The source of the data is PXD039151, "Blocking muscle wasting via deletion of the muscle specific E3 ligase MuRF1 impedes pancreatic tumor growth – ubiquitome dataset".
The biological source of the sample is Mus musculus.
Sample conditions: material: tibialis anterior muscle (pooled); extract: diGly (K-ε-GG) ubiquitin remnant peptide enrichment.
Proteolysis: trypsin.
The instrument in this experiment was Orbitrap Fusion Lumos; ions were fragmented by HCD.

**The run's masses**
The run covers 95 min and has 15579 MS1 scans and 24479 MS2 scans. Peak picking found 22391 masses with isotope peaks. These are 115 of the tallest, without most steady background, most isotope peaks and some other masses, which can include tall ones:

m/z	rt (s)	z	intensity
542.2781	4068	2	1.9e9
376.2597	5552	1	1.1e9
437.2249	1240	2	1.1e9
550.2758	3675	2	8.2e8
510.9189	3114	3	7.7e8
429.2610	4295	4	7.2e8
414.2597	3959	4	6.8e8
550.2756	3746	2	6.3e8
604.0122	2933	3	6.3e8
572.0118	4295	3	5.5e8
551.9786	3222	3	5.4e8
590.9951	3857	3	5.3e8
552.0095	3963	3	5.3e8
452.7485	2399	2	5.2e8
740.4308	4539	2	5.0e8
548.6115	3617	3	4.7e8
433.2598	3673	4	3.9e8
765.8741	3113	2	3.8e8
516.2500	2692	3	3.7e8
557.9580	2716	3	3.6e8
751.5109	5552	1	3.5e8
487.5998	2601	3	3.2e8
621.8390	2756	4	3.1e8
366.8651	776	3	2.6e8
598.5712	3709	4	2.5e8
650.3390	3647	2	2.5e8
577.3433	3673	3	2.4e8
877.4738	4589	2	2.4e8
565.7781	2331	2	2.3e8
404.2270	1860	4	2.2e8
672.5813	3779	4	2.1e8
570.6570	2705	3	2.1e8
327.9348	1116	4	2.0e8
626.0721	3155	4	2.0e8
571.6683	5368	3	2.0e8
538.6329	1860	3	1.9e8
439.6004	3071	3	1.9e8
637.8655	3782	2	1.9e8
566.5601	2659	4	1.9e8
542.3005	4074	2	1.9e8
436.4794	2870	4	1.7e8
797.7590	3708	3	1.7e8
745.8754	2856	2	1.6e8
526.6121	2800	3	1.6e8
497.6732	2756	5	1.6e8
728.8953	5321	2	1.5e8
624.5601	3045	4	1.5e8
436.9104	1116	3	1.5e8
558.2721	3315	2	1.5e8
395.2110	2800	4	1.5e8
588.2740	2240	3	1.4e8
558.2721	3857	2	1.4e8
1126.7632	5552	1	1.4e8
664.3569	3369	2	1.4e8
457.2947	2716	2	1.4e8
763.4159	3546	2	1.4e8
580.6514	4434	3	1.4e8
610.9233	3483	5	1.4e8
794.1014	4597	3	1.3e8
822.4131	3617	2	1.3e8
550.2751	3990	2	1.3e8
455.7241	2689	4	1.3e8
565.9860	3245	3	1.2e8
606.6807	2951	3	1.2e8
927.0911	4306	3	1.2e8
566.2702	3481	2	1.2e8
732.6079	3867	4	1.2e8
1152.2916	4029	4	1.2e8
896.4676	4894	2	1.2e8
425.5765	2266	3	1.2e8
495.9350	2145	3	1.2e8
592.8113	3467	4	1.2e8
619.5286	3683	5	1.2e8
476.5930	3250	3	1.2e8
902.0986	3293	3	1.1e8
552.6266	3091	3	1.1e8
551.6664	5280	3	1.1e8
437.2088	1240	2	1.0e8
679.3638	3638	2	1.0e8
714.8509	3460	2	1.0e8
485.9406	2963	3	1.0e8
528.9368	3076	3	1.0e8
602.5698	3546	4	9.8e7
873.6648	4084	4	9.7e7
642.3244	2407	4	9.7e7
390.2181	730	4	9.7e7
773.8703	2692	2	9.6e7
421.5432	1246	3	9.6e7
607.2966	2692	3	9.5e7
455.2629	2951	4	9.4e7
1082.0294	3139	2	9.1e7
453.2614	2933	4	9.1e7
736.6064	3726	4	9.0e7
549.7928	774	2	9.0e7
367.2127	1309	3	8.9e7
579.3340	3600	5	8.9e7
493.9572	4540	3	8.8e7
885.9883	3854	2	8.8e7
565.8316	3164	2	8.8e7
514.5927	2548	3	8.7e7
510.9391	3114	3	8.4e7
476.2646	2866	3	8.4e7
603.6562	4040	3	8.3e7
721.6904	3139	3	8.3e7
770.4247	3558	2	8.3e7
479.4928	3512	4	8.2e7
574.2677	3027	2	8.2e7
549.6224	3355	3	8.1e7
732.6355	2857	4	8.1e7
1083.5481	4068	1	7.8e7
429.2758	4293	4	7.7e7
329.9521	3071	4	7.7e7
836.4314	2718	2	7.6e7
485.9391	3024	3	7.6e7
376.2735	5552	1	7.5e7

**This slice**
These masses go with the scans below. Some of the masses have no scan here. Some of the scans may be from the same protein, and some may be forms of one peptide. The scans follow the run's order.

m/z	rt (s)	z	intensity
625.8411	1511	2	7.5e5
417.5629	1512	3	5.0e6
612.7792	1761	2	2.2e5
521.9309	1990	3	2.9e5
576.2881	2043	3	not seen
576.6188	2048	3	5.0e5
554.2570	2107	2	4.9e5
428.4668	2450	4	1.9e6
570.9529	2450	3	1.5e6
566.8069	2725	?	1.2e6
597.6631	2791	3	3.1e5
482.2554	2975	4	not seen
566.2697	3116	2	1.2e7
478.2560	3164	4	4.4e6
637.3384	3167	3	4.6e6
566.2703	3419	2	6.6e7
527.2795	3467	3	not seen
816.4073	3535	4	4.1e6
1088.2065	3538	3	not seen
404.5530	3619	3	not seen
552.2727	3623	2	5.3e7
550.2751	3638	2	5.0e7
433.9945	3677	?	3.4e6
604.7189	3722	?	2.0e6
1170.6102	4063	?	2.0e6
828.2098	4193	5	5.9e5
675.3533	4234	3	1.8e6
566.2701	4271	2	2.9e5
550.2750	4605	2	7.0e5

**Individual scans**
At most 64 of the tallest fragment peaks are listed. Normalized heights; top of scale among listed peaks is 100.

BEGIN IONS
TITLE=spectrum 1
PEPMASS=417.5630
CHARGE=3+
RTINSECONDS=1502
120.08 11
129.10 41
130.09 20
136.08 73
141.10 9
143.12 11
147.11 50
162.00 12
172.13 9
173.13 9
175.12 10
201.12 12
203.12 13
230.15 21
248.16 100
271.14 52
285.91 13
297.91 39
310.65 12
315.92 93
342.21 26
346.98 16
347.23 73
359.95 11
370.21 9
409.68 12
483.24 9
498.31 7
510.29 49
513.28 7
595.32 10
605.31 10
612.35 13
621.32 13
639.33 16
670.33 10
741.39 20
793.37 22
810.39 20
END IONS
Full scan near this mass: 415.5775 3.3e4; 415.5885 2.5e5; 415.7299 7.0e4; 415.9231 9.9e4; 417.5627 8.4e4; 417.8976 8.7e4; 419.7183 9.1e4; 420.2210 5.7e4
Potential peptides:
* VK(gg)VGNEYVTK, confident
Source protein: Myosin-4 (Myh4, Q5SX39) (or a close relative)
Explained peaks:
129.10	y1-H2O+
130.09	y1-NH3+
136.08	imm(Y)
147.11	y1+
173.13	internal VT-CO
201.12	internal VT
230.15	y2-H2O+
248.16	y2+
271.14	internal VGN
342.21	b2+
347.23	y3+
498.31	b4+
510.29	y4+
595.32	b5-NH3+
612.35	b5+
621.32	y5-H2O+
639.33	y5+
741.39	b6+
793.37	y7-NH3+
810.39	y7+

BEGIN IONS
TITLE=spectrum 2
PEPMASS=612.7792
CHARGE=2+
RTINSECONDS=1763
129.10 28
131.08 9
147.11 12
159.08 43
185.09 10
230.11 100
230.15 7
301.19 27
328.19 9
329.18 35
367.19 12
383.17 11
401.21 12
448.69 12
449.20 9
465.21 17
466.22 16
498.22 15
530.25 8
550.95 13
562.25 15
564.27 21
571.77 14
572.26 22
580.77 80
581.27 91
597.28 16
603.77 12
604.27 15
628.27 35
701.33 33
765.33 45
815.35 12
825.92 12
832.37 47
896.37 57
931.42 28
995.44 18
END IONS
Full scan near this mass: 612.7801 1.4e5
Potential peptides:
* TGAVMHYGNM(ox)K, confident
Source protein: Myosin-4 (Myh4, Q5SX39) (or a close relative)
Explained peaks:
129.10	y1-H2O+
131.08	a2+
147.11	y1+
159.08	b2+
230.11	b3+
230.15	y2-CH4SO+
301.19	a4+
329.18	b4+
383.17	y6++
401.21	y4-CH4SO+
448.69	y7++
465.21	y4+
466.22	y8-CH4SO++
498.22	y8++
562.25	y10++
564.27	y5-CH4SO+
580.77	prec-CH4SO++
581.27	prec-CH4SO++ iso1
597.28	b6+
603.77	prec-H2O++
604.27	prec-NH3++
628.27	y5+
701.33	y6-CH4SO+
765.33	y6+
832.37	y7-CH4SO+
896.37	y7+
995.44	y8+

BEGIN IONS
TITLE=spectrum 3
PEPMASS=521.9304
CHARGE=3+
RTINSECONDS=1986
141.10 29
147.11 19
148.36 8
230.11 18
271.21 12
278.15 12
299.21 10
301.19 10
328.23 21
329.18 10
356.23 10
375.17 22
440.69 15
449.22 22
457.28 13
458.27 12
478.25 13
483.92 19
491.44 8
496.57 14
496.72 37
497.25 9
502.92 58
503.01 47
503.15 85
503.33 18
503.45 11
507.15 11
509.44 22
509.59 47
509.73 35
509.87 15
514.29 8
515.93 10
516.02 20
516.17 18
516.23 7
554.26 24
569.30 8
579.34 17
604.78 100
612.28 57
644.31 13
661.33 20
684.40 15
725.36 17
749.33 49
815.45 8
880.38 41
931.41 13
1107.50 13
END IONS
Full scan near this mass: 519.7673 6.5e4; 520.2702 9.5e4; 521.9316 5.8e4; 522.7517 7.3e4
Potential peptides:
* K(gg)LTGAVMHYGNMK, confident
Source protein: Myosin-4 (Myh4, Q5SX39) (or a close relative)
Explained peaks:
147.11	y1+
230.11	internal TGA
278.15	y2+
328.23	a2+
329.18	internal TGAV
356.23	b2+
375.17	y6++
440.69	y7++
449.22	y4+
457.28	b3+
515.93	prec-H2O+++
554.26	y10++
604.78	y11++
612.28	y5+
661.33	y12++
684.40	b6+
749.33	y6+
815.45	b7+
880.38	y7+
1107.50	y10+

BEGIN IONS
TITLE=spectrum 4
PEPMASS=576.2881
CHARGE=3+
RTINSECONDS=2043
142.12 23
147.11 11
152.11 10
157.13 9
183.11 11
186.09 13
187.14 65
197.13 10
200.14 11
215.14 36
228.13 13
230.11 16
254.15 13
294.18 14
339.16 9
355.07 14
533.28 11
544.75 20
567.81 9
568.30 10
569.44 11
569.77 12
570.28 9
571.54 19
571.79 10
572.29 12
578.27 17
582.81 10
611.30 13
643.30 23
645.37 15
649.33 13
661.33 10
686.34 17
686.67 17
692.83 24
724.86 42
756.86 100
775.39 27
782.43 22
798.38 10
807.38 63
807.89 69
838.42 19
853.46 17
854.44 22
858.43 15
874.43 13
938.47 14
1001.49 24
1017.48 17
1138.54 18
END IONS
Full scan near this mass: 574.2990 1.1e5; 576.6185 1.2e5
Potential peptides:
* LTGAVM(ox)HYGNMK(gg)FK, probable
Source protein: Myosin-4 (Myh4, Q5SX39) (or a close relative)
Explained peaks:
147.11	y1+
187.14	a2+
197.13	b2-H2O+
215.14	b2+
228.13	internal GAV
230.11	internal TGA
254.15	b3-H2O+
294.18	y2+
569.77	y8++
570.28	prec-H2O+++
611.30	y9-CH4SO++
643.30	y9++
692.83	y10++
724.86	y12-CH4SO++
756.86	y12++
775.39	y13-CH4SO++
798.38	y13-H2O++
807.38	y13++
807.89	y13++ iso1
838.42	y6+
1001.49	y7+
1138.54	y8+

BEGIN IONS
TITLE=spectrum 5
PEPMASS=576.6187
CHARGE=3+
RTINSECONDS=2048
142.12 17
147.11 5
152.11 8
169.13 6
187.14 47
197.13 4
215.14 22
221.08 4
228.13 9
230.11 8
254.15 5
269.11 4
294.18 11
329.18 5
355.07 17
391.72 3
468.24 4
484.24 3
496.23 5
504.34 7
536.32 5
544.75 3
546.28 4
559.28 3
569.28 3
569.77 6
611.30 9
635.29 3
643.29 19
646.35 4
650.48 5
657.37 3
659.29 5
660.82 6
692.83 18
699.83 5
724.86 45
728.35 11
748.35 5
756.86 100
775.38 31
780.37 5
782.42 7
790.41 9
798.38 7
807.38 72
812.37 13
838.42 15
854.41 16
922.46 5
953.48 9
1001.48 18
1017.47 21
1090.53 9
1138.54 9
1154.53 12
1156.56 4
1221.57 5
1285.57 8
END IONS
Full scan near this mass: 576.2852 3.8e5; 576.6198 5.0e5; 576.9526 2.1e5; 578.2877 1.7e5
Potential peptides:
* LTGAVM(ox)HYGNMK(gg)FK selected as M+1, likely
* LTGAVMHYGNM(ox)K(gg)FK selected as M+1, unlikely
The site of the modification is ambiguous.
Source protein: Myosin-4 (Myh4, Q5SX39) (or a close relative)
Explained peaks for the first candidate:
147.11	y1+
187.14	a2+
197.13	b2-H2O+
215.14	b2+
228.13	internal GAV
230.11	internal TGA
254.15	b3-H2O+
294.18	y2+
329.18	internal TGAV
536.32	y3+
569.77	y8++
611.30	y9-CH4SO++
643.29	y9++
660.82	y10-CH4SO++
692.83	y10++
724.86	y12-CH4SO++
728.35	y11++
748.35	y12-NH3++
756.86	y12++
775.38	y13-CH4SO++
798.38	y13-H2O++
807.38	y13++
838.42	y6+
1001.48	y7+
1138.54	y8+
1221.57	y9-CH4SO+
1285.57	y9+

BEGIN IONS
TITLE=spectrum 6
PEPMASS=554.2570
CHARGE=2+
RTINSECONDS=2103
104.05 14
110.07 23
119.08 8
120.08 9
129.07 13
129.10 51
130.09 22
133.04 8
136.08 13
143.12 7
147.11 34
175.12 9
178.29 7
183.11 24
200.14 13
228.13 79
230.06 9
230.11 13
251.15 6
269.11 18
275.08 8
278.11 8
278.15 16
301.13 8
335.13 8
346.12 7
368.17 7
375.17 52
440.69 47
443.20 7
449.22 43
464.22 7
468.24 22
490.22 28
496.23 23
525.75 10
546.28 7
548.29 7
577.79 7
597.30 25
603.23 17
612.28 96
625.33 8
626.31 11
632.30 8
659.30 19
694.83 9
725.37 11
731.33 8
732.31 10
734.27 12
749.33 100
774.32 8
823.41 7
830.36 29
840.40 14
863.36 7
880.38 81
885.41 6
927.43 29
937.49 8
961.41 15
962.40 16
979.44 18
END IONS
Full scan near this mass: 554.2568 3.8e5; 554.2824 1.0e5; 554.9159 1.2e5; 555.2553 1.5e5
Against scan 3, the neutral mass is about 456.27 Da lighter. Shared peaks include scan 3's y1+, y2+, y4+, y5+, y6+, y6++, y7+ and y7++. Shifted by that mass: that scan's b6+ to 228.13 (b3+ here).
Potential peptides:
* GAVMHYGNMK, confident
Source protein: Myosin-4 (Myh4, Q5SX39) (or a close relative)
Explained peaks:
104.05	imm(M)
110.07	imm(H)
129.07	b2+
129.10	y1-H2O+
130.09	y1-NH3+
136.08	imm(Y)
147.11	y1+
200.14	a3+
228.13	b3+
269.11	internal MH
278.15	y2+
301.13	internal HY
335.13	internal YGN
368.17	internal VMH
375.17	y6++
440.69	y7++
449.22	y4+
468.24	a5+
490.22	y8++
496.23	b5+
525.75	y9++
612.28	y5+
659.30	b6+
732.31	y6-NH3+
749.33	y6+
830.36	b8+
880.38	y7+
961.41	b9+
979.44	y8+

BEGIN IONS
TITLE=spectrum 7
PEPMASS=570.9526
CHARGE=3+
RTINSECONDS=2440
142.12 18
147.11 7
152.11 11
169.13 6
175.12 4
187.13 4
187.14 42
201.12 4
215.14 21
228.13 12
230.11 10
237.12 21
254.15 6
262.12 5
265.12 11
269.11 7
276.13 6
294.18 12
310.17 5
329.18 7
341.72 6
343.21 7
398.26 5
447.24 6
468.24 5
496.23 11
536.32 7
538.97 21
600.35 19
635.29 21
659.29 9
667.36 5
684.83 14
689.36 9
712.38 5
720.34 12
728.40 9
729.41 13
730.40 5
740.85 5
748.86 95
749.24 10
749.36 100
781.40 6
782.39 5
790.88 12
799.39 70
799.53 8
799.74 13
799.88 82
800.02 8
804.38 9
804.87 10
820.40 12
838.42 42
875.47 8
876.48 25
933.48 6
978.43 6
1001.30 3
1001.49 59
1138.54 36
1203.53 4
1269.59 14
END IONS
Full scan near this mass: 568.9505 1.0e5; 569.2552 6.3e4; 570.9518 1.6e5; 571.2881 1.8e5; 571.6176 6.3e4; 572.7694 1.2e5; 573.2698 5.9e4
Relative to scan 4, this peptide measures about 16.01 Da lighter. The peaks in common include scan 4's b2+, y1+, y2+, y6+, y7+ and y8+. Shifted by that mass, divided by the ion's charge: scan 4's y9++ to 635.29, y10++ to 684.83, y12++ to 748.86, y13++ to 799.39.
Potential peptides:
* LTGAVMHYGNMK(gg)FK, confident
Source protein: Myosin-4 (Myh4, Q5SX39) (or a close relative)
Explained peaks:
147.11	y1+
187.14	a2+
215.14	b2+
228.13	internal GAV
230.11	internal TGA
254.15	b3-H2O+
269.11	internal MH
294.18	y2+
329.18	internal TGAV
536.32	y3+
635.29	y9++
667.36	y4+
684.83	y10++
720.34	y11++
748.86	y12++
749.36	y12++ iso1
781.40	y5+
790.88	y13-NH3++
799.39	y13++
799.88	y13++ iso1
838.42	y6+
1001.49	y7+
1138.54	y8+
1269.59	y9+

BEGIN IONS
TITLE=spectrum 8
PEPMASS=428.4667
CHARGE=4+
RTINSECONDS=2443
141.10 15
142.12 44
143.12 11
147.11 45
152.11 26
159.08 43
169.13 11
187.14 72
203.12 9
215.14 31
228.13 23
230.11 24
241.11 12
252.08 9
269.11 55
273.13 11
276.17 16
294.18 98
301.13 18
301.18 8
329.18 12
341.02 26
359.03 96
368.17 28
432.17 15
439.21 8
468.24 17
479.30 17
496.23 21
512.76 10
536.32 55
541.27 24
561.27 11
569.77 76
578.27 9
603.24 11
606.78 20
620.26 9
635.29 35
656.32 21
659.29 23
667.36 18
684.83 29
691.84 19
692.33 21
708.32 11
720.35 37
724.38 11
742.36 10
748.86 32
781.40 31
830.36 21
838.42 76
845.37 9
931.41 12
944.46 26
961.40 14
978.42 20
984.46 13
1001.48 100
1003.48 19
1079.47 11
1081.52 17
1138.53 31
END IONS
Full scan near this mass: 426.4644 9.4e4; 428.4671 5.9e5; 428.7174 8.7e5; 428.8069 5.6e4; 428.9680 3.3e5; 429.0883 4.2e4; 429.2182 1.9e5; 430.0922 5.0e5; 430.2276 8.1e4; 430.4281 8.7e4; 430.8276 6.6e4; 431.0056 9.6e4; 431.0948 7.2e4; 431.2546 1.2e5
The same neutral mass as scan 7, at another charge and at about the same time. Recurring here: that scan's y5+, y6+, y7+, y8+, y9++, y10++, y11++ and y12++.
Potential peptides:
* LTGAVMHYGNMK(gg)FK, confident
Source protein: Myosin-4 (Myh4, Q5SX39) (or a close relative)
Explained peaks:
147.11	y1+
159.08	internal TG
187.14	a2+
215.14	b2+
228.13	internal GAV
230.11	internal TGA
241.11	internal MH-CO
269.11	internal MH
273.13	internal HY-CO
276.17	y2-H2O+
294.18	y2+
301.13	internal HY
368.17	internal VMH
432.17	internal MHY
439.21	internal AVMH
536.32	y3+
561.27	y8-NH3++
569.77	y8++
635.29	y9++
667.36	y4+
684.83	y10++
720.35	y11++
748.86	y12++
781.40	y5+
838.42	y6+
984.46	y7-NH3+
1001.48	y7+
1138.53	y8+

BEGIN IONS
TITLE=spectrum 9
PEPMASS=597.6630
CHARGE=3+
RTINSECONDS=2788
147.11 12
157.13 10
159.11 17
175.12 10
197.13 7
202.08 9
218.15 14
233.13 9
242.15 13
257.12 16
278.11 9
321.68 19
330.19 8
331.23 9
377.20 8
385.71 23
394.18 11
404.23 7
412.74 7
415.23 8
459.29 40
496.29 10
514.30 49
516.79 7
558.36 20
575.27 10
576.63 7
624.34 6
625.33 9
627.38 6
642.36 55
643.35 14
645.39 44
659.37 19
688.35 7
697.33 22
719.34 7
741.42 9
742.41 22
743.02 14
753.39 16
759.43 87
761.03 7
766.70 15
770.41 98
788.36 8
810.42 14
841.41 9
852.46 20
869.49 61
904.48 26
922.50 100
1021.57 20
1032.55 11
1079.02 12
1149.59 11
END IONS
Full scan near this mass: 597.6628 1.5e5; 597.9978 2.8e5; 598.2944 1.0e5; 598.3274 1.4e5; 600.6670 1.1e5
Potential peptides:
* KGQTVQQVYNSVGALAK, confident
Source protein: Myosin-4 (Myh4, Q5SX39) (or a close relative)
Explained peaks:
147.11	y1+
202.08	internal NS
218.15	y2+
242.15	internal GAL
257.12	internal QQ
278.11	internal YN
321.68	b6++
331.23	y3+
377.20	b7-NH3++
385.71	b7++
415.23	b4+
459.29	y5+
496.29	b5-H2O+
514.30	b5+
558.36	y6+
624.34	b6-H2O+
625.33	b6-NH3+
627.38	y7-H2O+
642.36	b6+
645.39	y7+
741.42	y8-H2O+
742.41	y8-NH3+
753.39	b7-NH3+
759.43	y8+
770.41	b7+
852.46	b8-NH3+
869.49	b8+
904.48	y9-H2O+
922.50	y9+
1021.57	y10+
1032.55	b9+

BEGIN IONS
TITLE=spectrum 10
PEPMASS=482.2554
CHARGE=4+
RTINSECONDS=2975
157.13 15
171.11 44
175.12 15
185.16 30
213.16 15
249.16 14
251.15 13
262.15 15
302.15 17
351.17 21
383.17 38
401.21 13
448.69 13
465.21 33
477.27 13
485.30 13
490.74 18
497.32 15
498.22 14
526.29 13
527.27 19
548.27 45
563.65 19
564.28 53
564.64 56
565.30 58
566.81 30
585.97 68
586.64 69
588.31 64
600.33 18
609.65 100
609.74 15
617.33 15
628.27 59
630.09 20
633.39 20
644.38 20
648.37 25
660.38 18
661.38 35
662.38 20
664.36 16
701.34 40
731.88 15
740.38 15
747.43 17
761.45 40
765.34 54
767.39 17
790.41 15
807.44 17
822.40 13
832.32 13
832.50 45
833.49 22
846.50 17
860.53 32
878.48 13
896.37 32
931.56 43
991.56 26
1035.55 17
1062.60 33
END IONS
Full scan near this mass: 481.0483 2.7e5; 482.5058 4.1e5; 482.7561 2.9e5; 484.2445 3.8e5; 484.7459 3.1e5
Compared with scan 2, the neutral mass is about 701.45 Da heavier. The peaks in common include that scan's y4+, y5+, y6+, y6++, y7+, y7++ and y8++. Moved by the same mass: that scan's b2+ to 860.53 (b8+ here), b3+ to 931.56 (b9+ here).
Potential peptides:
* VAIYK(me)LTGAVMHYGNM(ox)K, likely
Source protein: Myosin-4 (Myh4, Q5SX39), if the peptide is right
Explained peaks:
171.11	b2+
302.15	internal AVM
351.17	y6-CH4SO++
383.17	y6++
401.21	y4-CH4SO+
448.69	y7++
465.21	y4+
498.22	y8++
548.27	y14+++
585.97	y15+++
609.65	y16+++
628.27	y5+
701.34	y6-CH4SO+
740.38	y13++
765.34	y6+
860.53	b8+
896.37	y7+
931.56	b9+

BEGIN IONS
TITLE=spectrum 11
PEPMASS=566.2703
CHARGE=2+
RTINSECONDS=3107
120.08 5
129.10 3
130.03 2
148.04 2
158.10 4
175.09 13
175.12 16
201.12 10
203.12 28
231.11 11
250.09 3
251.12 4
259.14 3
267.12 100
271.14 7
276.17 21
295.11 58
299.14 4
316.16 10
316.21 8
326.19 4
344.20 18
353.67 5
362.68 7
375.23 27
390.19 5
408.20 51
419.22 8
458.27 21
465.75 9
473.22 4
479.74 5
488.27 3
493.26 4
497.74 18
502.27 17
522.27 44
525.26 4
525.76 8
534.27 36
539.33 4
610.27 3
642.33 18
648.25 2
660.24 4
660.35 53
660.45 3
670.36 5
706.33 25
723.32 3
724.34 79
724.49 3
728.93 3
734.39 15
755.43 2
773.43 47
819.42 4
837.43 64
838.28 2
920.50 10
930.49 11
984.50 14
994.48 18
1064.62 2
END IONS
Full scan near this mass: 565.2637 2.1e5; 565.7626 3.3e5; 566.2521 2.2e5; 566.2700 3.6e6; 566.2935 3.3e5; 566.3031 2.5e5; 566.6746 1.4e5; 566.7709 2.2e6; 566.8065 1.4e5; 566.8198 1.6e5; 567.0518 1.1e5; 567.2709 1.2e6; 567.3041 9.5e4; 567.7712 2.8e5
Potential peptides:
* M(ox)FLW(diox)MVTR, likely
* M(ox)FLWM(diox)VTR, unlikely
The site of the modification is ambiguous.
Source protein: Myosin-4 (Myh4, Q5SX39) (or a close relative)
Explained peaks for the first candidate:
120.08	imm(F)
175.12	y1+
201.12	internal VT
231.11	b2-CH4SO+
259.14	y2-NH3+
267.12	a2+
276.17	y2+
295.11	b2+
344.20	b3-CH4SO+
353.67	y5-H2O++
362.68	y5++
375.23	y3+
390.19	b3-H2O+
408.20	b3+
419.22	y6++
488.27	y4-H2O+
534.27	prec-CH4SO++
610.27	internal FLW(diox)M
706.33	y5-H2O+
724.34	y5+
819.42	y6-H2O+
837.43	y6+
984.50	y7+

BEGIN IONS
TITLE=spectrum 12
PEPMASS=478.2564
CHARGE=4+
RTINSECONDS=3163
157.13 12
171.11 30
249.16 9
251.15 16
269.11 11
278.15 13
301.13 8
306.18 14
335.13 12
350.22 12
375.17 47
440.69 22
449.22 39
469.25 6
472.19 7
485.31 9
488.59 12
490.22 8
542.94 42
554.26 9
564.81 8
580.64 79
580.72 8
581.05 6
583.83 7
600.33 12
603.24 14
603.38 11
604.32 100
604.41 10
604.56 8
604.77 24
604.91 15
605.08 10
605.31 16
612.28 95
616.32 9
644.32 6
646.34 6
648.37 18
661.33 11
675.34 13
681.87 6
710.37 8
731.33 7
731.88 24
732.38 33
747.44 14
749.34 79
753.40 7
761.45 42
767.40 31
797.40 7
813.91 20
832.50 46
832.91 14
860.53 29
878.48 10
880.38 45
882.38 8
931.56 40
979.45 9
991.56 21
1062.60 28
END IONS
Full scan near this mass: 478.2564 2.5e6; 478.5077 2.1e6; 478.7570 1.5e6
Relative to scan 6, the neutral mass is about 802.50 Da heavier. Shared peaks include that scan's y4+, y5+, y6+, y6++, y7+, y7++, y8+ and y8++. Shifted by that mass: scan 6's b2+ to 931.56 (b9+ here).
Potential peptides:
* VAIYK(me)LTGAVMHYGNMK, probable
Source protein: Myosin-4 (Myh4, Q5SX39)
Explained peaks:
171.11	b2+
269.11	internal MH
278.15	y2+
301.13	internal HY
306.18	internal YK(me)
335.13	internal YGN
375.17	y6++
440.69	y7++
449.22	y4+
472.19	internal HYGN
488.59	y13+++
490.22	y8++
542.94	y14+++
554.26	y10++
580.64	y15+++
604.32	y16+++
604.77	y11++
612.28	y5+
661.33	y12++
732.38	y13++
749.34	y6+
813.91	y14++
860.53	b8+
880.38	y7+
931.56	b9+
979.45	y8+

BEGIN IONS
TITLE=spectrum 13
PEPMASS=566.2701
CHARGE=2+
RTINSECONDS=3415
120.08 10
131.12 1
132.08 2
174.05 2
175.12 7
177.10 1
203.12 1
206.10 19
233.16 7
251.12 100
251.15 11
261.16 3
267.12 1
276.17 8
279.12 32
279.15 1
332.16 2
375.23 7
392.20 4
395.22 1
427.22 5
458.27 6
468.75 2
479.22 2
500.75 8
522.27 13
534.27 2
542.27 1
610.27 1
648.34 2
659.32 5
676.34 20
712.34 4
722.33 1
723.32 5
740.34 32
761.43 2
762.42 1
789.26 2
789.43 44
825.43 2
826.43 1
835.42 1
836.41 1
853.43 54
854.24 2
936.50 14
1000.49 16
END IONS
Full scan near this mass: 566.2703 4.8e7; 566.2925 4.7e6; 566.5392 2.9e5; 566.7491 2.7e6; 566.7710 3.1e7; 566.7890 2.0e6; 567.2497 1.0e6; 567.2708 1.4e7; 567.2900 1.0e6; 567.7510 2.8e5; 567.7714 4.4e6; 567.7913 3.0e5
Potential peptides:
* MFLW(diox)M(ox)VTR, probable
Source protein: Myosin-4 (Myh4, Q5SX39) (or a close relative)
Explained peaks:
120.08	imm(F)
175.12	y1+
233.16	internal FL-CO
251.12	a2+
261.16	internal FL
276.17	y2+
279.12	b2+
332.16	internal LW(diox)
375.23	y3+
392.20	b3+
395.22	y6-CH4SO++
427.22	y6++
458.27	y4-CH4SO+
468.75	y7-CH4SO++
500.75	y7++
522.27	y4+
534.27	prec-CH4SO++
610.27	b4+
676.34	y5-CH4SO+
722.33	y5-H2O+
723.32	y5-NH3+
740.34	y5+
789.43	y6-CH4SO+
835.42	y6-H2O+
853.43	y6+
936.50	y7-CH4SO+
1000.49	y7+

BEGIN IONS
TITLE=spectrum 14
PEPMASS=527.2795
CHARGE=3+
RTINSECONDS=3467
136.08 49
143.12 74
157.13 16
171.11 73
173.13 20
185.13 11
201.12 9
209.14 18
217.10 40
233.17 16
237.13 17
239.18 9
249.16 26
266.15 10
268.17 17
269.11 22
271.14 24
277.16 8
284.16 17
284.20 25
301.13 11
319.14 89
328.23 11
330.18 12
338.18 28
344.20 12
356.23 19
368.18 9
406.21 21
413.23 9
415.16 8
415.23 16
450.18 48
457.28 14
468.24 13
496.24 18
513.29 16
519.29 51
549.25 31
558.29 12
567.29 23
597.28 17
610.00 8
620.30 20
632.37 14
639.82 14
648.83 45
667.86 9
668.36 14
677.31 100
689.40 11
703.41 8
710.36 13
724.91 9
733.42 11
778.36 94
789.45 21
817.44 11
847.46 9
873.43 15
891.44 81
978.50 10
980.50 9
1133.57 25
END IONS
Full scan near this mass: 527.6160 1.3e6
Relative to scan 12, this peptide measures about 330.18 Da lighter. Shared peaks include that scan's b2+. Moved by the same mass, divided by the ion's charge: that scan's y13++ to 567.29 (y9++ here), y14++ to 648.83 (y10++ here).
Potential peptides:
* VAIYK(gg)LTGAVMHY, confident
Source protein: Myosin-4 (Myh4, Q5SX39)
Explained peaks:
136.08	imm(Y)
143.12	a2+
157.13	internal AI-CO
171.11	b2+
185.13	internal AI
249.16	internal IY-CO
269.11	internal MH
277.16	internal IY
284.20	b3+
301.13	y2-H2O+
319.14	y2+
328.23	internal K(gg)L-CO
356.23	internal K(gg)L
368.18	internal VMH
406.21	internal YK(gg)
450.18	y3+
457.28	internal K(gg)LT
519.29	internal IYK(gg)
549.25	y4+
558.29	y9-H2O++
567.29	y9++
632.37	internal IYK(gg)L
639.82	y10-H2O++
648.83	y10++
677.31	y6+
689.40	b5+
778.36	y7+
873.43	y8-H2O+
891.44	y8+
1133.57	y9+

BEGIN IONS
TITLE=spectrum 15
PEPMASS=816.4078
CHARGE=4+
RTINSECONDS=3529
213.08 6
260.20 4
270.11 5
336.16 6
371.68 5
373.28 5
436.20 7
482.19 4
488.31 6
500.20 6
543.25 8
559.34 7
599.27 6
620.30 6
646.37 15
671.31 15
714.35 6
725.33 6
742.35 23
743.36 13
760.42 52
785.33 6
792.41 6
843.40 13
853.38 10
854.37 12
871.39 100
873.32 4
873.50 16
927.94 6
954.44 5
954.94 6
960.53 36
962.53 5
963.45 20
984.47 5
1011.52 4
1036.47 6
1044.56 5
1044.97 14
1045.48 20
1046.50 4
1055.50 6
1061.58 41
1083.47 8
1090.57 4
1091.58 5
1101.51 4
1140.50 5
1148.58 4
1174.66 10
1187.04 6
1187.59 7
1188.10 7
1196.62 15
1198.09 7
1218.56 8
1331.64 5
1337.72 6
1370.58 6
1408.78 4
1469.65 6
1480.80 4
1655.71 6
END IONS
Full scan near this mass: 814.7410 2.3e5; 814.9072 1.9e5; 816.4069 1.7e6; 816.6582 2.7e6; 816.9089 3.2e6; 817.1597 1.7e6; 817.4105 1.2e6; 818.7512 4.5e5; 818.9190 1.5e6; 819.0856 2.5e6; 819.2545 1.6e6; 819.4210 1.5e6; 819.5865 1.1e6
Potential peptides:
* QREEQAEPDGTEVADKAAYLTSLNSADLLK, confident
Source protein: Myosin-4 (Myh4, Q5SX39)
Explained peaks:
213.08	internal PD
260.20	y2+
270.11	internal PDG
336.16	b5++
371.68	b6++
373.28	y3+
436.20	b7++
488.31	y4+
500.20	internal PDGTE
543.25	b4+
559.34	y5+
599.27	internal PDGTEV
646.37	y6+
671.31	b5+
714.35	a6+
725.33	b6-NH3+
742.35	b6+
760.42	y7+
843.40	a7+
853.38	b7-H2O+
854.37	b7-NH3+
871.39	b7+
873.50	y8+
927.94	b17++
954.44	b18-H2O++
954.94	b18-NH3++
960.53	y9+
963.45	b18++
1036.47	b19-NH3++
1044.56	y10-NH3+
1044.97	b19++
1061.58	y10+
1083.47	b9+
1090.57	y21++
1101.51	b20++
1140.50	b10+
1174.66	y11+
1187.04	b22-NH3++
1187.59	y23-H2O++
1188.10	y23-NH3++
1196.62	y23++
1337.72	y12+
1370.58	b12+
1408.78	y13+
1469.65	b13+
1655.71	b15+

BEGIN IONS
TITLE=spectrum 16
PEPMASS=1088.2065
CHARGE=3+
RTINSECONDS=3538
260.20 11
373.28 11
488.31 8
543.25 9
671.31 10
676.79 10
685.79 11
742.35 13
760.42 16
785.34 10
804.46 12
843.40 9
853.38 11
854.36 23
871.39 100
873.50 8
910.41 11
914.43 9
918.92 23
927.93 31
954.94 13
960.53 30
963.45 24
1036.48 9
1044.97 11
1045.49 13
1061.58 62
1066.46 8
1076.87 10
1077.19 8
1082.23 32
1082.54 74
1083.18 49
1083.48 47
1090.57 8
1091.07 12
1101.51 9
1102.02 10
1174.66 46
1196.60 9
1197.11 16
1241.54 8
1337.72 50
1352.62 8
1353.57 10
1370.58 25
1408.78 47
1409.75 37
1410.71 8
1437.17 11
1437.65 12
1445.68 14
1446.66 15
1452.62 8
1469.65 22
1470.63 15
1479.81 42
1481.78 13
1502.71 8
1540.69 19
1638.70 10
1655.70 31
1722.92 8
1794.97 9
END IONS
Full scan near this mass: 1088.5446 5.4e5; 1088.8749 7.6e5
Same neutral mass as scan 15, in a different charge state and at about the same time. Shared peaks include scan 15's y8+, y9+, y10+, y11+, y12+, y13+, y21++ and y23++.
Potential peptides:
* QREEQAEPDGTEVADKAAYLTSLNSADLLK, confident
Source protein: Myosin-4 (Myh4, Q5SX39)
Explained peaks:
260.20	y2+
373.28	y3+
488.31	y4+
543.25	b4+
671.31	b5+
676.79	b12-H2O++
685.79	b12++
742.35	b6+
760.42	y7+
804.46	y15++
843.40	a7+
853.38	b7-H2O+
854.36	b7-NH3+
871.39	b7+
873.50	y8+
918.92	b17-H2O++
927.93	b17++
954.94	b18-NH3++
960.53	y9+
963.45	b18++
1036.48	b19-NH3++
1044.97	b19++
1061.58	y10+
1066.46	b9-NH3+
1082.54	prec-NH3+++
1083.48	b9+
1090.57	y21++
1091.07	y21++ iso1
1101.51	b20++
1174.66	y11+
1196.60	y23++
1197.11	y23++ iso1
1241.54	b11+
1337.72	y12+
1352.62	b25++
1353.57	b12-NH3+
1370.58	b12+
1408.78	y13+
1437.17	b27-NH3++
1445.68	b27++
1452.62	b13-NH3+
1469.65	b13+
1479.81	y14+
1540.69	b14+
1638.70	b15-NH3+
1655.70	b15+
1722.92	y16+

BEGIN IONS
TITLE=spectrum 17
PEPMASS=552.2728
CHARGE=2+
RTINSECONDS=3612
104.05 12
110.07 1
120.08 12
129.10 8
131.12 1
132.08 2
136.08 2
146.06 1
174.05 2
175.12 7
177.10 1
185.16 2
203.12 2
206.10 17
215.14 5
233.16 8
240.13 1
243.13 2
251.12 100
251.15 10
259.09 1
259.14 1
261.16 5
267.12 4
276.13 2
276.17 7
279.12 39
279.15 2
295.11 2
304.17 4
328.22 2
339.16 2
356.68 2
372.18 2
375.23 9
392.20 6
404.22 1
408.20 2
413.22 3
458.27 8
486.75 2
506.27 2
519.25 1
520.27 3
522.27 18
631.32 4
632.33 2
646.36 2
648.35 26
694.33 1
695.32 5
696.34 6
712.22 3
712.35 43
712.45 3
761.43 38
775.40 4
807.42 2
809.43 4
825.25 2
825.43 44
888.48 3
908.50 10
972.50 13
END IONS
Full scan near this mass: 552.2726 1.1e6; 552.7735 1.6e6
Relative to scan 13, the neutral mass is about 27.99 Da lighter. Recurring here: scan 13's b2+, b3+, y1+, y2+, y3+ and y4+. Shifted by that mass, divided by the ion's charge: that scan's y5+ to 712.35, y6+ to 825.43, y6++ to 413.22, y7+ to 972.50, y7++ to 486.75.
Potential peptides:
* MFLW(kyn)M(ox)VTR, probable
Source protein: Myosin-4 (Myh4, Q5SX39) (or a close relative)
Explained peaks:
104.05	imm(M)
120.08	imm(F)
175.12	y1+
233.16	internal FL-CO
251.12	a2+
259.14	y2-NH3+
261.16	internal FL
276.17	y2+
279.12	b2+
304.17	internal LW(kyn)
356.68	y5++
375.23	y3+
392.20	b3+
404.22	y6-H2O++
413.22	y6++
458.27	y4-CH4SO+
486.75	y7++
522.27	y4+
648.35	y5-CH4SO+
694.33	y5-H2O+
695.32	y5-NH3+
712.35	y5+
761.43	y6-CH4SO+
807.42	y6-H2O+
825.43	y6+
908.50	y7-CH4SO+
972.50	y7+

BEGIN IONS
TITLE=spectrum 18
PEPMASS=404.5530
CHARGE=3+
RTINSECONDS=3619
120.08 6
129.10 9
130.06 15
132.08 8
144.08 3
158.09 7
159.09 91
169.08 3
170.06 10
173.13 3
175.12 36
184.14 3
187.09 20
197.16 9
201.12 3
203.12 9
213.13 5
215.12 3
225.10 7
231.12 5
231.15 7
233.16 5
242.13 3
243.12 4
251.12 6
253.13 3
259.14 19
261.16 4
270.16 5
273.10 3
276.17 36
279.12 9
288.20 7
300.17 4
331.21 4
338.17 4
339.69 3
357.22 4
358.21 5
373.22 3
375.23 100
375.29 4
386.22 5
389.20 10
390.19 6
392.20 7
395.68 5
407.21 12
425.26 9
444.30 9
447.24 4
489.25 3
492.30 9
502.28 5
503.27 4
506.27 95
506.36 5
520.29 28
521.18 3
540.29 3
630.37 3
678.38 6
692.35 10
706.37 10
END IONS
Compared with scan 13, this peptide measures about 80.11 Da heavier. The peaks in common include scan 13's y1+, y2+ and y3+.
Potential peptides:
* KMFLWMVTR, confident
Source protein: Myosin-4 (Myh4, Q5SX39) (or a close relative)
Explained peaks:
120.08	imm(F)
158.09	y1-NH3+
159.09	imm(W)
173.13	internal VT-CO
175.12	y1+
201.12	internal VT
203.12	internal MV-CO
231.12	internal MV
233.16	internal FL-CO
242.13	b2-H2O+
243.12	b2-NH3+
251.12	internal MF-CO
259.14	y2-NH3+
261.16	internal FL
276.17	y2+
279.12	internal MF
300.17	internal LW
338.17	y5-NH3++
357.22	y3-H2O+
358.21	y3-NH3+
375.23	y3+
389.20	b3-H2O+
390.19	b3-NH3+
392.20	internal MFL
407.21	b3+
447.24	internal FLW
489.25	y4-NH3+
492.30	a4+
502.28	b4-H2O+
503.27	b4-NH3+
506.27	y4+
520.29	b4+
678.38	a5+
692.35	y5+
706.37	b5+

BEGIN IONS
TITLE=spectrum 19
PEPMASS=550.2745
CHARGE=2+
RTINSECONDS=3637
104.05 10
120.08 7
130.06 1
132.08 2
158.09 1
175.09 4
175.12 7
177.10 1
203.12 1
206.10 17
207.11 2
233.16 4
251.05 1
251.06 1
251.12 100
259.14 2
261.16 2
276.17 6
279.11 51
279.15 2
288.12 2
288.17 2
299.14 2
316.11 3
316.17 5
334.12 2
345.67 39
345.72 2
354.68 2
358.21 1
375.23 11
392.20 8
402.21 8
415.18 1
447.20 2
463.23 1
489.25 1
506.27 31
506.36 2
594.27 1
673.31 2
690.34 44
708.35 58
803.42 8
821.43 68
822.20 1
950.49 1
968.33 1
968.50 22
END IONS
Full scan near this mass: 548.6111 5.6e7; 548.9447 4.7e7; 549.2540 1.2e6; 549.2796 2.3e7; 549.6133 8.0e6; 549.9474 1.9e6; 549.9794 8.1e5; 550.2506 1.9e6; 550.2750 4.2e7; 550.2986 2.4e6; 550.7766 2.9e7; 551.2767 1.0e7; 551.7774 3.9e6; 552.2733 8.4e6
Relative to scan 17, this peptide measures about 4.00 Da lighter. Shared peaks include that scan's b2+, b3+, y1+, y2+ and y3+. Shifted by that mass, divided by the ion's charge: scan 17's y5+ to 708.35, y5++ to 354.68, y6+ to 821.43, y7+ to 968.50.
Potential peptides:
* MFLW(ox)MVTR, probable
Source protein: Myosin-4 (Myh4, Q5SX39) (or a close relative)
Explained peaks:
104.05	imm(M)
120.08	imm(F)
158.09	y1-NH3+
175.12	y1+
233.16	internal FL-CO
251.12	a2+
259.14	y2-NH3+
261.16	internal FL
276.17	y2+
279.11	b2+
288.17	internal LW(ox)-CO
316.17	internal LW(ox)
334.12	internal W(ox)M
345.67	y5-H2O++
354.68	y5++
358.21	y3-NH3+
375.23	y3+
392.20	b3+
402.21	y6-H2O++
447.20	internal LW(ox)M
463.23	internal FLW(ox)
489.25	y4-NH3+
506.27	y4+
594.27	b4+
690.34	y5-H2O+
708.35	y5+
803.42	y6-H2O+
821.43	y6+
950.49	y7-H2O+
968.50	y7+

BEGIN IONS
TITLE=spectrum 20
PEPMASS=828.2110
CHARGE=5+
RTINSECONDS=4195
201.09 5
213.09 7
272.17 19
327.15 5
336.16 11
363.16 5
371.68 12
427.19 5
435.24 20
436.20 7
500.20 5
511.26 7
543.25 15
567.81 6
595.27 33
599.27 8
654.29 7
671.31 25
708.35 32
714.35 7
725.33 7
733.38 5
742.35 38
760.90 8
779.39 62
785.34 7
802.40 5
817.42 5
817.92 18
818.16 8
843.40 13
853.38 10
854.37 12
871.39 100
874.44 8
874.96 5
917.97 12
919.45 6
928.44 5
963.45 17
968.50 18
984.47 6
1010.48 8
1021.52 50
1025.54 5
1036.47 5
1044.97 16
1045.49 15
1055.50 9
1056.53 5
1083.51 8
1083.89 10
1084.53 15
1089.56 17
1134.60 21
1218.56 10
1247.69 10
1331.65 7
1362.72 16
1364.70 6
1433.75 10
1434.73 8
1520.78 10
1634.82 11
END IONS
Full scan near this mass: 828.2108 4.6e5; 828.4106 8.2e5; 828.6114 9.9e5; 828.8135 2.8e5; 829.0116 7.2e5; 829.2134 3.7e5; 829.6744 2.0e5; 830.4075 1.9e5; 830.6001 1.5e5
Relative to scan 15, the neutral mass is about 874.42 Da heavier. Recurring here: scan 15's b5+, b5++, b6+, b6++, b7+, b7++, b18++ and b19++. Moved by the same mass: scan 15's y2+ to 1134.60 (y8+ here), y3+ to 1247.69 (y9+ here), y4+ to 1362.72 (y10+ here), y5+ to 1433.75 (y11+ here), y6+ to 1520.78 (y12+ here).
Potential peptides:
* QREEQAEPDGTEVADKAAYLTSLNSADLLK(gg)ALC(cam)YPR, confident
Source protein: Myosin-4 (Myh4, Q5SX39)
Explained peaks:
201.09	internal AE
213.09	internal PD
272.17	y2+
327.15	b5-H2O++
336.16	b5++
363.16	b6-NH3++
371.68	b6++
427.19	b7-H2O++
435.24	y3+
436.20	b7++
500.20	internal PDGTE
511.26	y7++
543.25	b4+
567.81	y8++
595.27	y4+
654.29	b5-NH3+
671.31	b5+
708.35	y5+
714.35	a6+
725.33	b6-NH3+
742.35	b6+
760.90	y12++
779.39	y6+
817.92	y13++
843.40	a7+
853.38	b7-H2O+
854.37	b7-NH3+
871.39	b7+
917.97	y15++
963.45	b18++
968.50	y16++
1021.52	y7+
1036.47	b19-NH3++
1044.97	b19++
1089.56	y29+++
1134.60	y8+
1247.69	y9+
1362.72	y10+
1433.75	y11+
1520.78	y12+
1634.82	y13+

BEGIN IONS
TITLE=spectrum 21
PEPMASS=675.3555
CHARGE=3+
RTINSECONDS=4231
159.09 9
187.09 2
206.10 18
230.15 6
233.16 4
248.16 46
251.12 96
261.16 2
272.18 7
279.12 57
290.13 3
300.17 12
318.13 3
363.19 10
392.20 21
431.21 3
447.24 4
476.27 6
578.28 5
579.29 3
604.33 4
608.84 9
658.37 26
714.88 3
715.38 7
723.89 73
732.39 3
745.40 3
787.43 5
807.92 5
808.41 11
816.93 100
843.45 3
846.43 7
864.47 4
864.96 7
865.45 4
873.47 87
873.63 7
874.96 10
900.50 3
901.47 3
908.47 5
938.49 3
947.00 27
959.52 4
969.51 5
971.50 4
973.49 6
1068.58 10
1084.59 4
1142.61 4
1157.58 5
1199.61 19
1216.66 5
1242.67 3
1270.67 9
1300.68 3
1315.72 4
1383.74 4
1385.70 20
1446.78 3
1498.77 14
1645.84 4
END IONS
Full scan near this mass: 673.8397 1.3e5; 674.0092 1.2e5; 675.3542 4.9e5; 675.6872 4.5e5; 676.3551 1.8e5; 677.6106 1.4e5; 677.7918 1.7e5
Against scan 19, this peptide measures about 924.51 Da heavier. The peaks in common include scan 19's b2+ and b3+. Moved by the same mass, divided by the ion's charge: that scan's y5++ to 816.93 (y13++ here).
Potential peptides:
* MFLWMVTRINQQLDTK, confident
Source protein: Myosin-4 (Myh4, Q5SX39) (or a close relative)
Explained peaks:
159.09	imm(W)
230.15	y2-H2O+
233.16	internal FL-CO
248.16	y2+
251.12	a2+
261.16	internal FL
272.18	internal LW-CO
279.12	b2+
290.13	internal WM-CO
300.17	internal LW
318.13	internal WM
363.19	y3+
392.20	b3+
431.21	internal LWM
447.24	internal FLW
476.27	y4+
578.28	b4+
604.33	y5+
608.84	y10++
658.37	y11++
714.88	y12-H2O++
715.38	y12-NH3++
723.89	y12++
732.39	y6+
807.92	y13-H2O++
808.41	y13-NH3++
816.93	y13++
846.43	y7+
864.47	y14-H2O++
864.96	y14-NH3++
873.47	y14++
938.49	y15-NH3++
947.00	y15++
959.52	y8+
1216.66	y10+
1315.72	y11+
1446.78	y12+

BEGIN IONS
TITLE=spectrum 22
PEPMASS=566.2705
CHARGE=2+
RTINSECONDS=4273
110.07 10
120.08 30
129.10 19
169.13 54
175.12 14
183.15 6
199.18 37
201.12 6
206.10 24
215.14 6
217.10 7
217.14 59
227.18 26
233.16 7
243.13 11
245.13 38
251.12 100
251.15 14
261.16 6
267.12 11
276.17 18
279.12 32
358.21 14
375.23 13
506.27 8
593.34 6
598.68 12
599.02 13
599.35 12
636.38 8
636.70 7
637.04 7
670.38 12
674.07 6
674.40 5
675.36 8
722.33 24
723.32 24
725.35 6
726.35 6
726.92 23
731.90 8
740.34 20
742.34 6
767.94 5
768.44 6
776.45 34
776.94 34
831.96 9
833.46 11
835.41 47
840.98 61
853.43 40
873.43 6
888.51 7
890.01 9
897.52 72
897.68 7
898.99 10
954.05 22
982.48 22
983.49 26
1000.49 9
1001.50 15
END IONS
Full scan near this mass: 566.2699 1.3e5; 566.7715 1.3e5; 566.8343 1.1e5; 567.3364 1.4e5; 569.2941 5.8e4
The same precursor as scan 13, but 14 min later. Shared peaks include scan 13's b2+, y1+, y2+, y3+, y5+, y6+ and y7+.
Potential peptides:
* MFLW(diox)M(ox)VTR, probable
Source protein: Myosin-4 (Myh4, Q5SX39) (or a close relative)
Explained peaks:
120.08	imm(F)
175.12	y1+
251.12	a2+
276.17	y2+
279.12	b2+
375.23	y3+
722.33	y5-H2O+
740.34	y5+
835.41	y6-H2O+
853.43	y6+
982.48	y7-H2O+
983.49	y7-H2O+ iso1
1000.49	y7+

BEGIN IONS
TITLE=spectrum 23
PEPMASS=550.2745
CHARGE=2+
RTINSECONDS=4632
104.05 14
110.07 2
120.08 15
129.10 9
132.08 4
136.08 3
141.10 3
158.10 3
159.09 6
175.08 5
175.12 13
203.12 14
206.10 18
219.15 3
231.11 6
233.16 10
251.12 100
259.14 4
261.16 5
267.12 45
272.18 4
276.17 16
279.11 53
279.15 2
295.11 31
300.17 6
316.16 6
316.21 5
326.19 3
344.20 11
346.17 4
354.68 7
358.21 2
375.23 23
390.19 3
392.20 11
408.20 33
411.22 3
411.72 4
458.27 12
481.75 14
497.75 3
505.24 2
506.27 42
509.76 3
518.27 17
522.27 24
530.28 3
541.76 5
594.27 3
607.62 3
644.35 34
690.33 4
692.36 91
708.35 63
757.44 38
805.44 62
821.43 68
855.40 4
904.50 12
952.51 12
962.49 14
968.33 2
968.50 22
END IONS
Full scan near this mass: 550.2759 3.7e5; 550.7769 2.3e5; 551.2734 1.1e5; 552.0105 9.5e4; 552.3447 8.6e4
Same precursor as scan 19, but 17 min later. A modification may sit on another residue here, which would move the fragments between the two sites. The peaks in common include that scan's b3+, y1+, y2+, y3+, y5+, y5++, y6+ and y7+.
Potential peptides:
* MFLWM(ox)VTR, probable
* M(ox)FLWMVTR, unlikely
The site of the modification is ambiguous.
Source protein: Myosin-4 (Myh4, Q5SX39) (or a close relative)
Explained peaks for the first candidate:
104.05	imm(M)
120.08	imm(F)
159.09	imm(W)
175.12	y1+
233.16	internal FL-CO
251.12	a2+
259.14	y2-NH3+
261.16	internal FL
272.18	internal LW-CO
276.17	y2+
279.11	b2+
300.17	internal LW
346.17	y5-NH3++
354.68	y5++
358.21	y3-NH3+
375.23	y3+
392.20	b3+
411.22	y6++
411.72	y6++ iso1
458.27	y4-CH4SO+
505.24	y4-NH3+
518.27	prec-CH4SO++
522.27	y4+
541.76	prec-NH3++
594.27	internal FLWM(ox)
644.35	y5-CH4SO+
690.33	y5-H2O+
708.35	y5+
757.44	y6-CH4SO+
821.43	y6+
904.50	y7-CH4SO+
968.50	y7+

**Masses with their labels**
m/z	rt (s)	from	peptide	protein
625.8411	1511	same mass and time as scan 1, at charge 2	VK(gg)VGNEYVTK	Myh4 (or a close relative)
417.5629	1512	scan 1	VK(gg)VGNEYVTK	Myh4 (or a close relative)
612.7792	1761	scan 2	TGAVMHYGNM(ox)K	Myh4 (or a close relative)
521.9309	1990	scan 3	K(gg)LTGAVMHYGNMK	Myh4 (or a close relative)
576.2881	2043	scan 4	LTGAVM(ox)HYGNMK(gg)FK	Myh4 (or a close relative)
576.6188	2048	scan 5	LTGAVM(ox)HYGNMK(gg)FK selected as M+1 (site uncertain)	Myh4 (or a close relative)
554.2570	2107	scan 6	GAVMHYGNMK	Myh4 (or a close relative)
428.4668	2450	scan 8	LTGAVMHYGNMK(gg)FK	Myh4 (or a close relative)
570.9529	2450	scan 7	LTGAVMHYGNMK(gg)FK	Myh4 (or a close relative)
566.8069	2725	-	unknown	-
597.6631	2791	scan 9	KGQTVQQVYNSVGALAK	Myh4 (or a close relative)
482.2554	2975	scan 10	VAIYK(me)LTGAVMHYGNM(ox)K (uncertain)	Myh4, if the peptide is right
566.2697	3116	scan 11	M(ox)FLW(diox)MVTR (site uncertain)	Myh4 (or a close relative)
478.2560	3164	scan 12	VAIYK(me)LTGAVMHYGNMK	Myh4
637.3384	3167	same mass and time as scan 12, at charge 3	VAIYK(me)LTGAVMHYGNMK	Myh4
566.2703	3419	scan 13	MFLW(diox)M(ox)VTR	Myh4 (or a close relative)
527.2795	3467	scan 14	VAIYK(gg)LTGAVMHY	Myh4
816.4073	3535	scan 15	QREEQAEPDGTEVADKAAYLTSLNSADLLK	Myh4
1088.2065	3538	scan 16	QREEQAEPDGTEVADKAAYLTSLNSADLLK	Myh4
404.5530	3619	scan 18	KMFLWMVTR	Myh4 (or a close relative)
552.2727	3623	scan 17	MFLW(kyn)M(ox)VTR	Myh4 (or a close relative)
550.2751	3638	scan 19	MFLW(ox)MVTR	Myh4 (or a close relative)
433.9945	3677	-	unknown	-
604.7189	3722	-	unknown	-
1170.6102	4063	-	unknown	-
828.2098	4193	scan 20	QREEQAEPDGTEVADKAAYLTSLNSADLLK(gg)ALC(cam)YPR	Myh4
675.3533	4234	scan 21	MFLWMVTRINQQLDTK	Myh4 (or a close relative)
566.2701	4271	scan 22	MFLW(diox)M(ox)VTR	Myh4 (or a close relative)
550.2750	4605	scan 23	MFLWM(ox)VTR (site uncertain)	Myh4 (or a close relative)

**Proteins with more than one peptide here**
- Scans 1, 2, 3, 4, 5, 6, 7, 8, 9, 11, 12, 13, 14, 15, 16, 17, 18, 19, 20, 21, 22 and 23: 13 peptides of Myosin-4 (Myh4, Q5SX39). These scans cover residues 350-368, 371-432 and 437-453 of its 1939 residues. 9 of the peptides could also come from a close relative. Scan 10 may belong here too.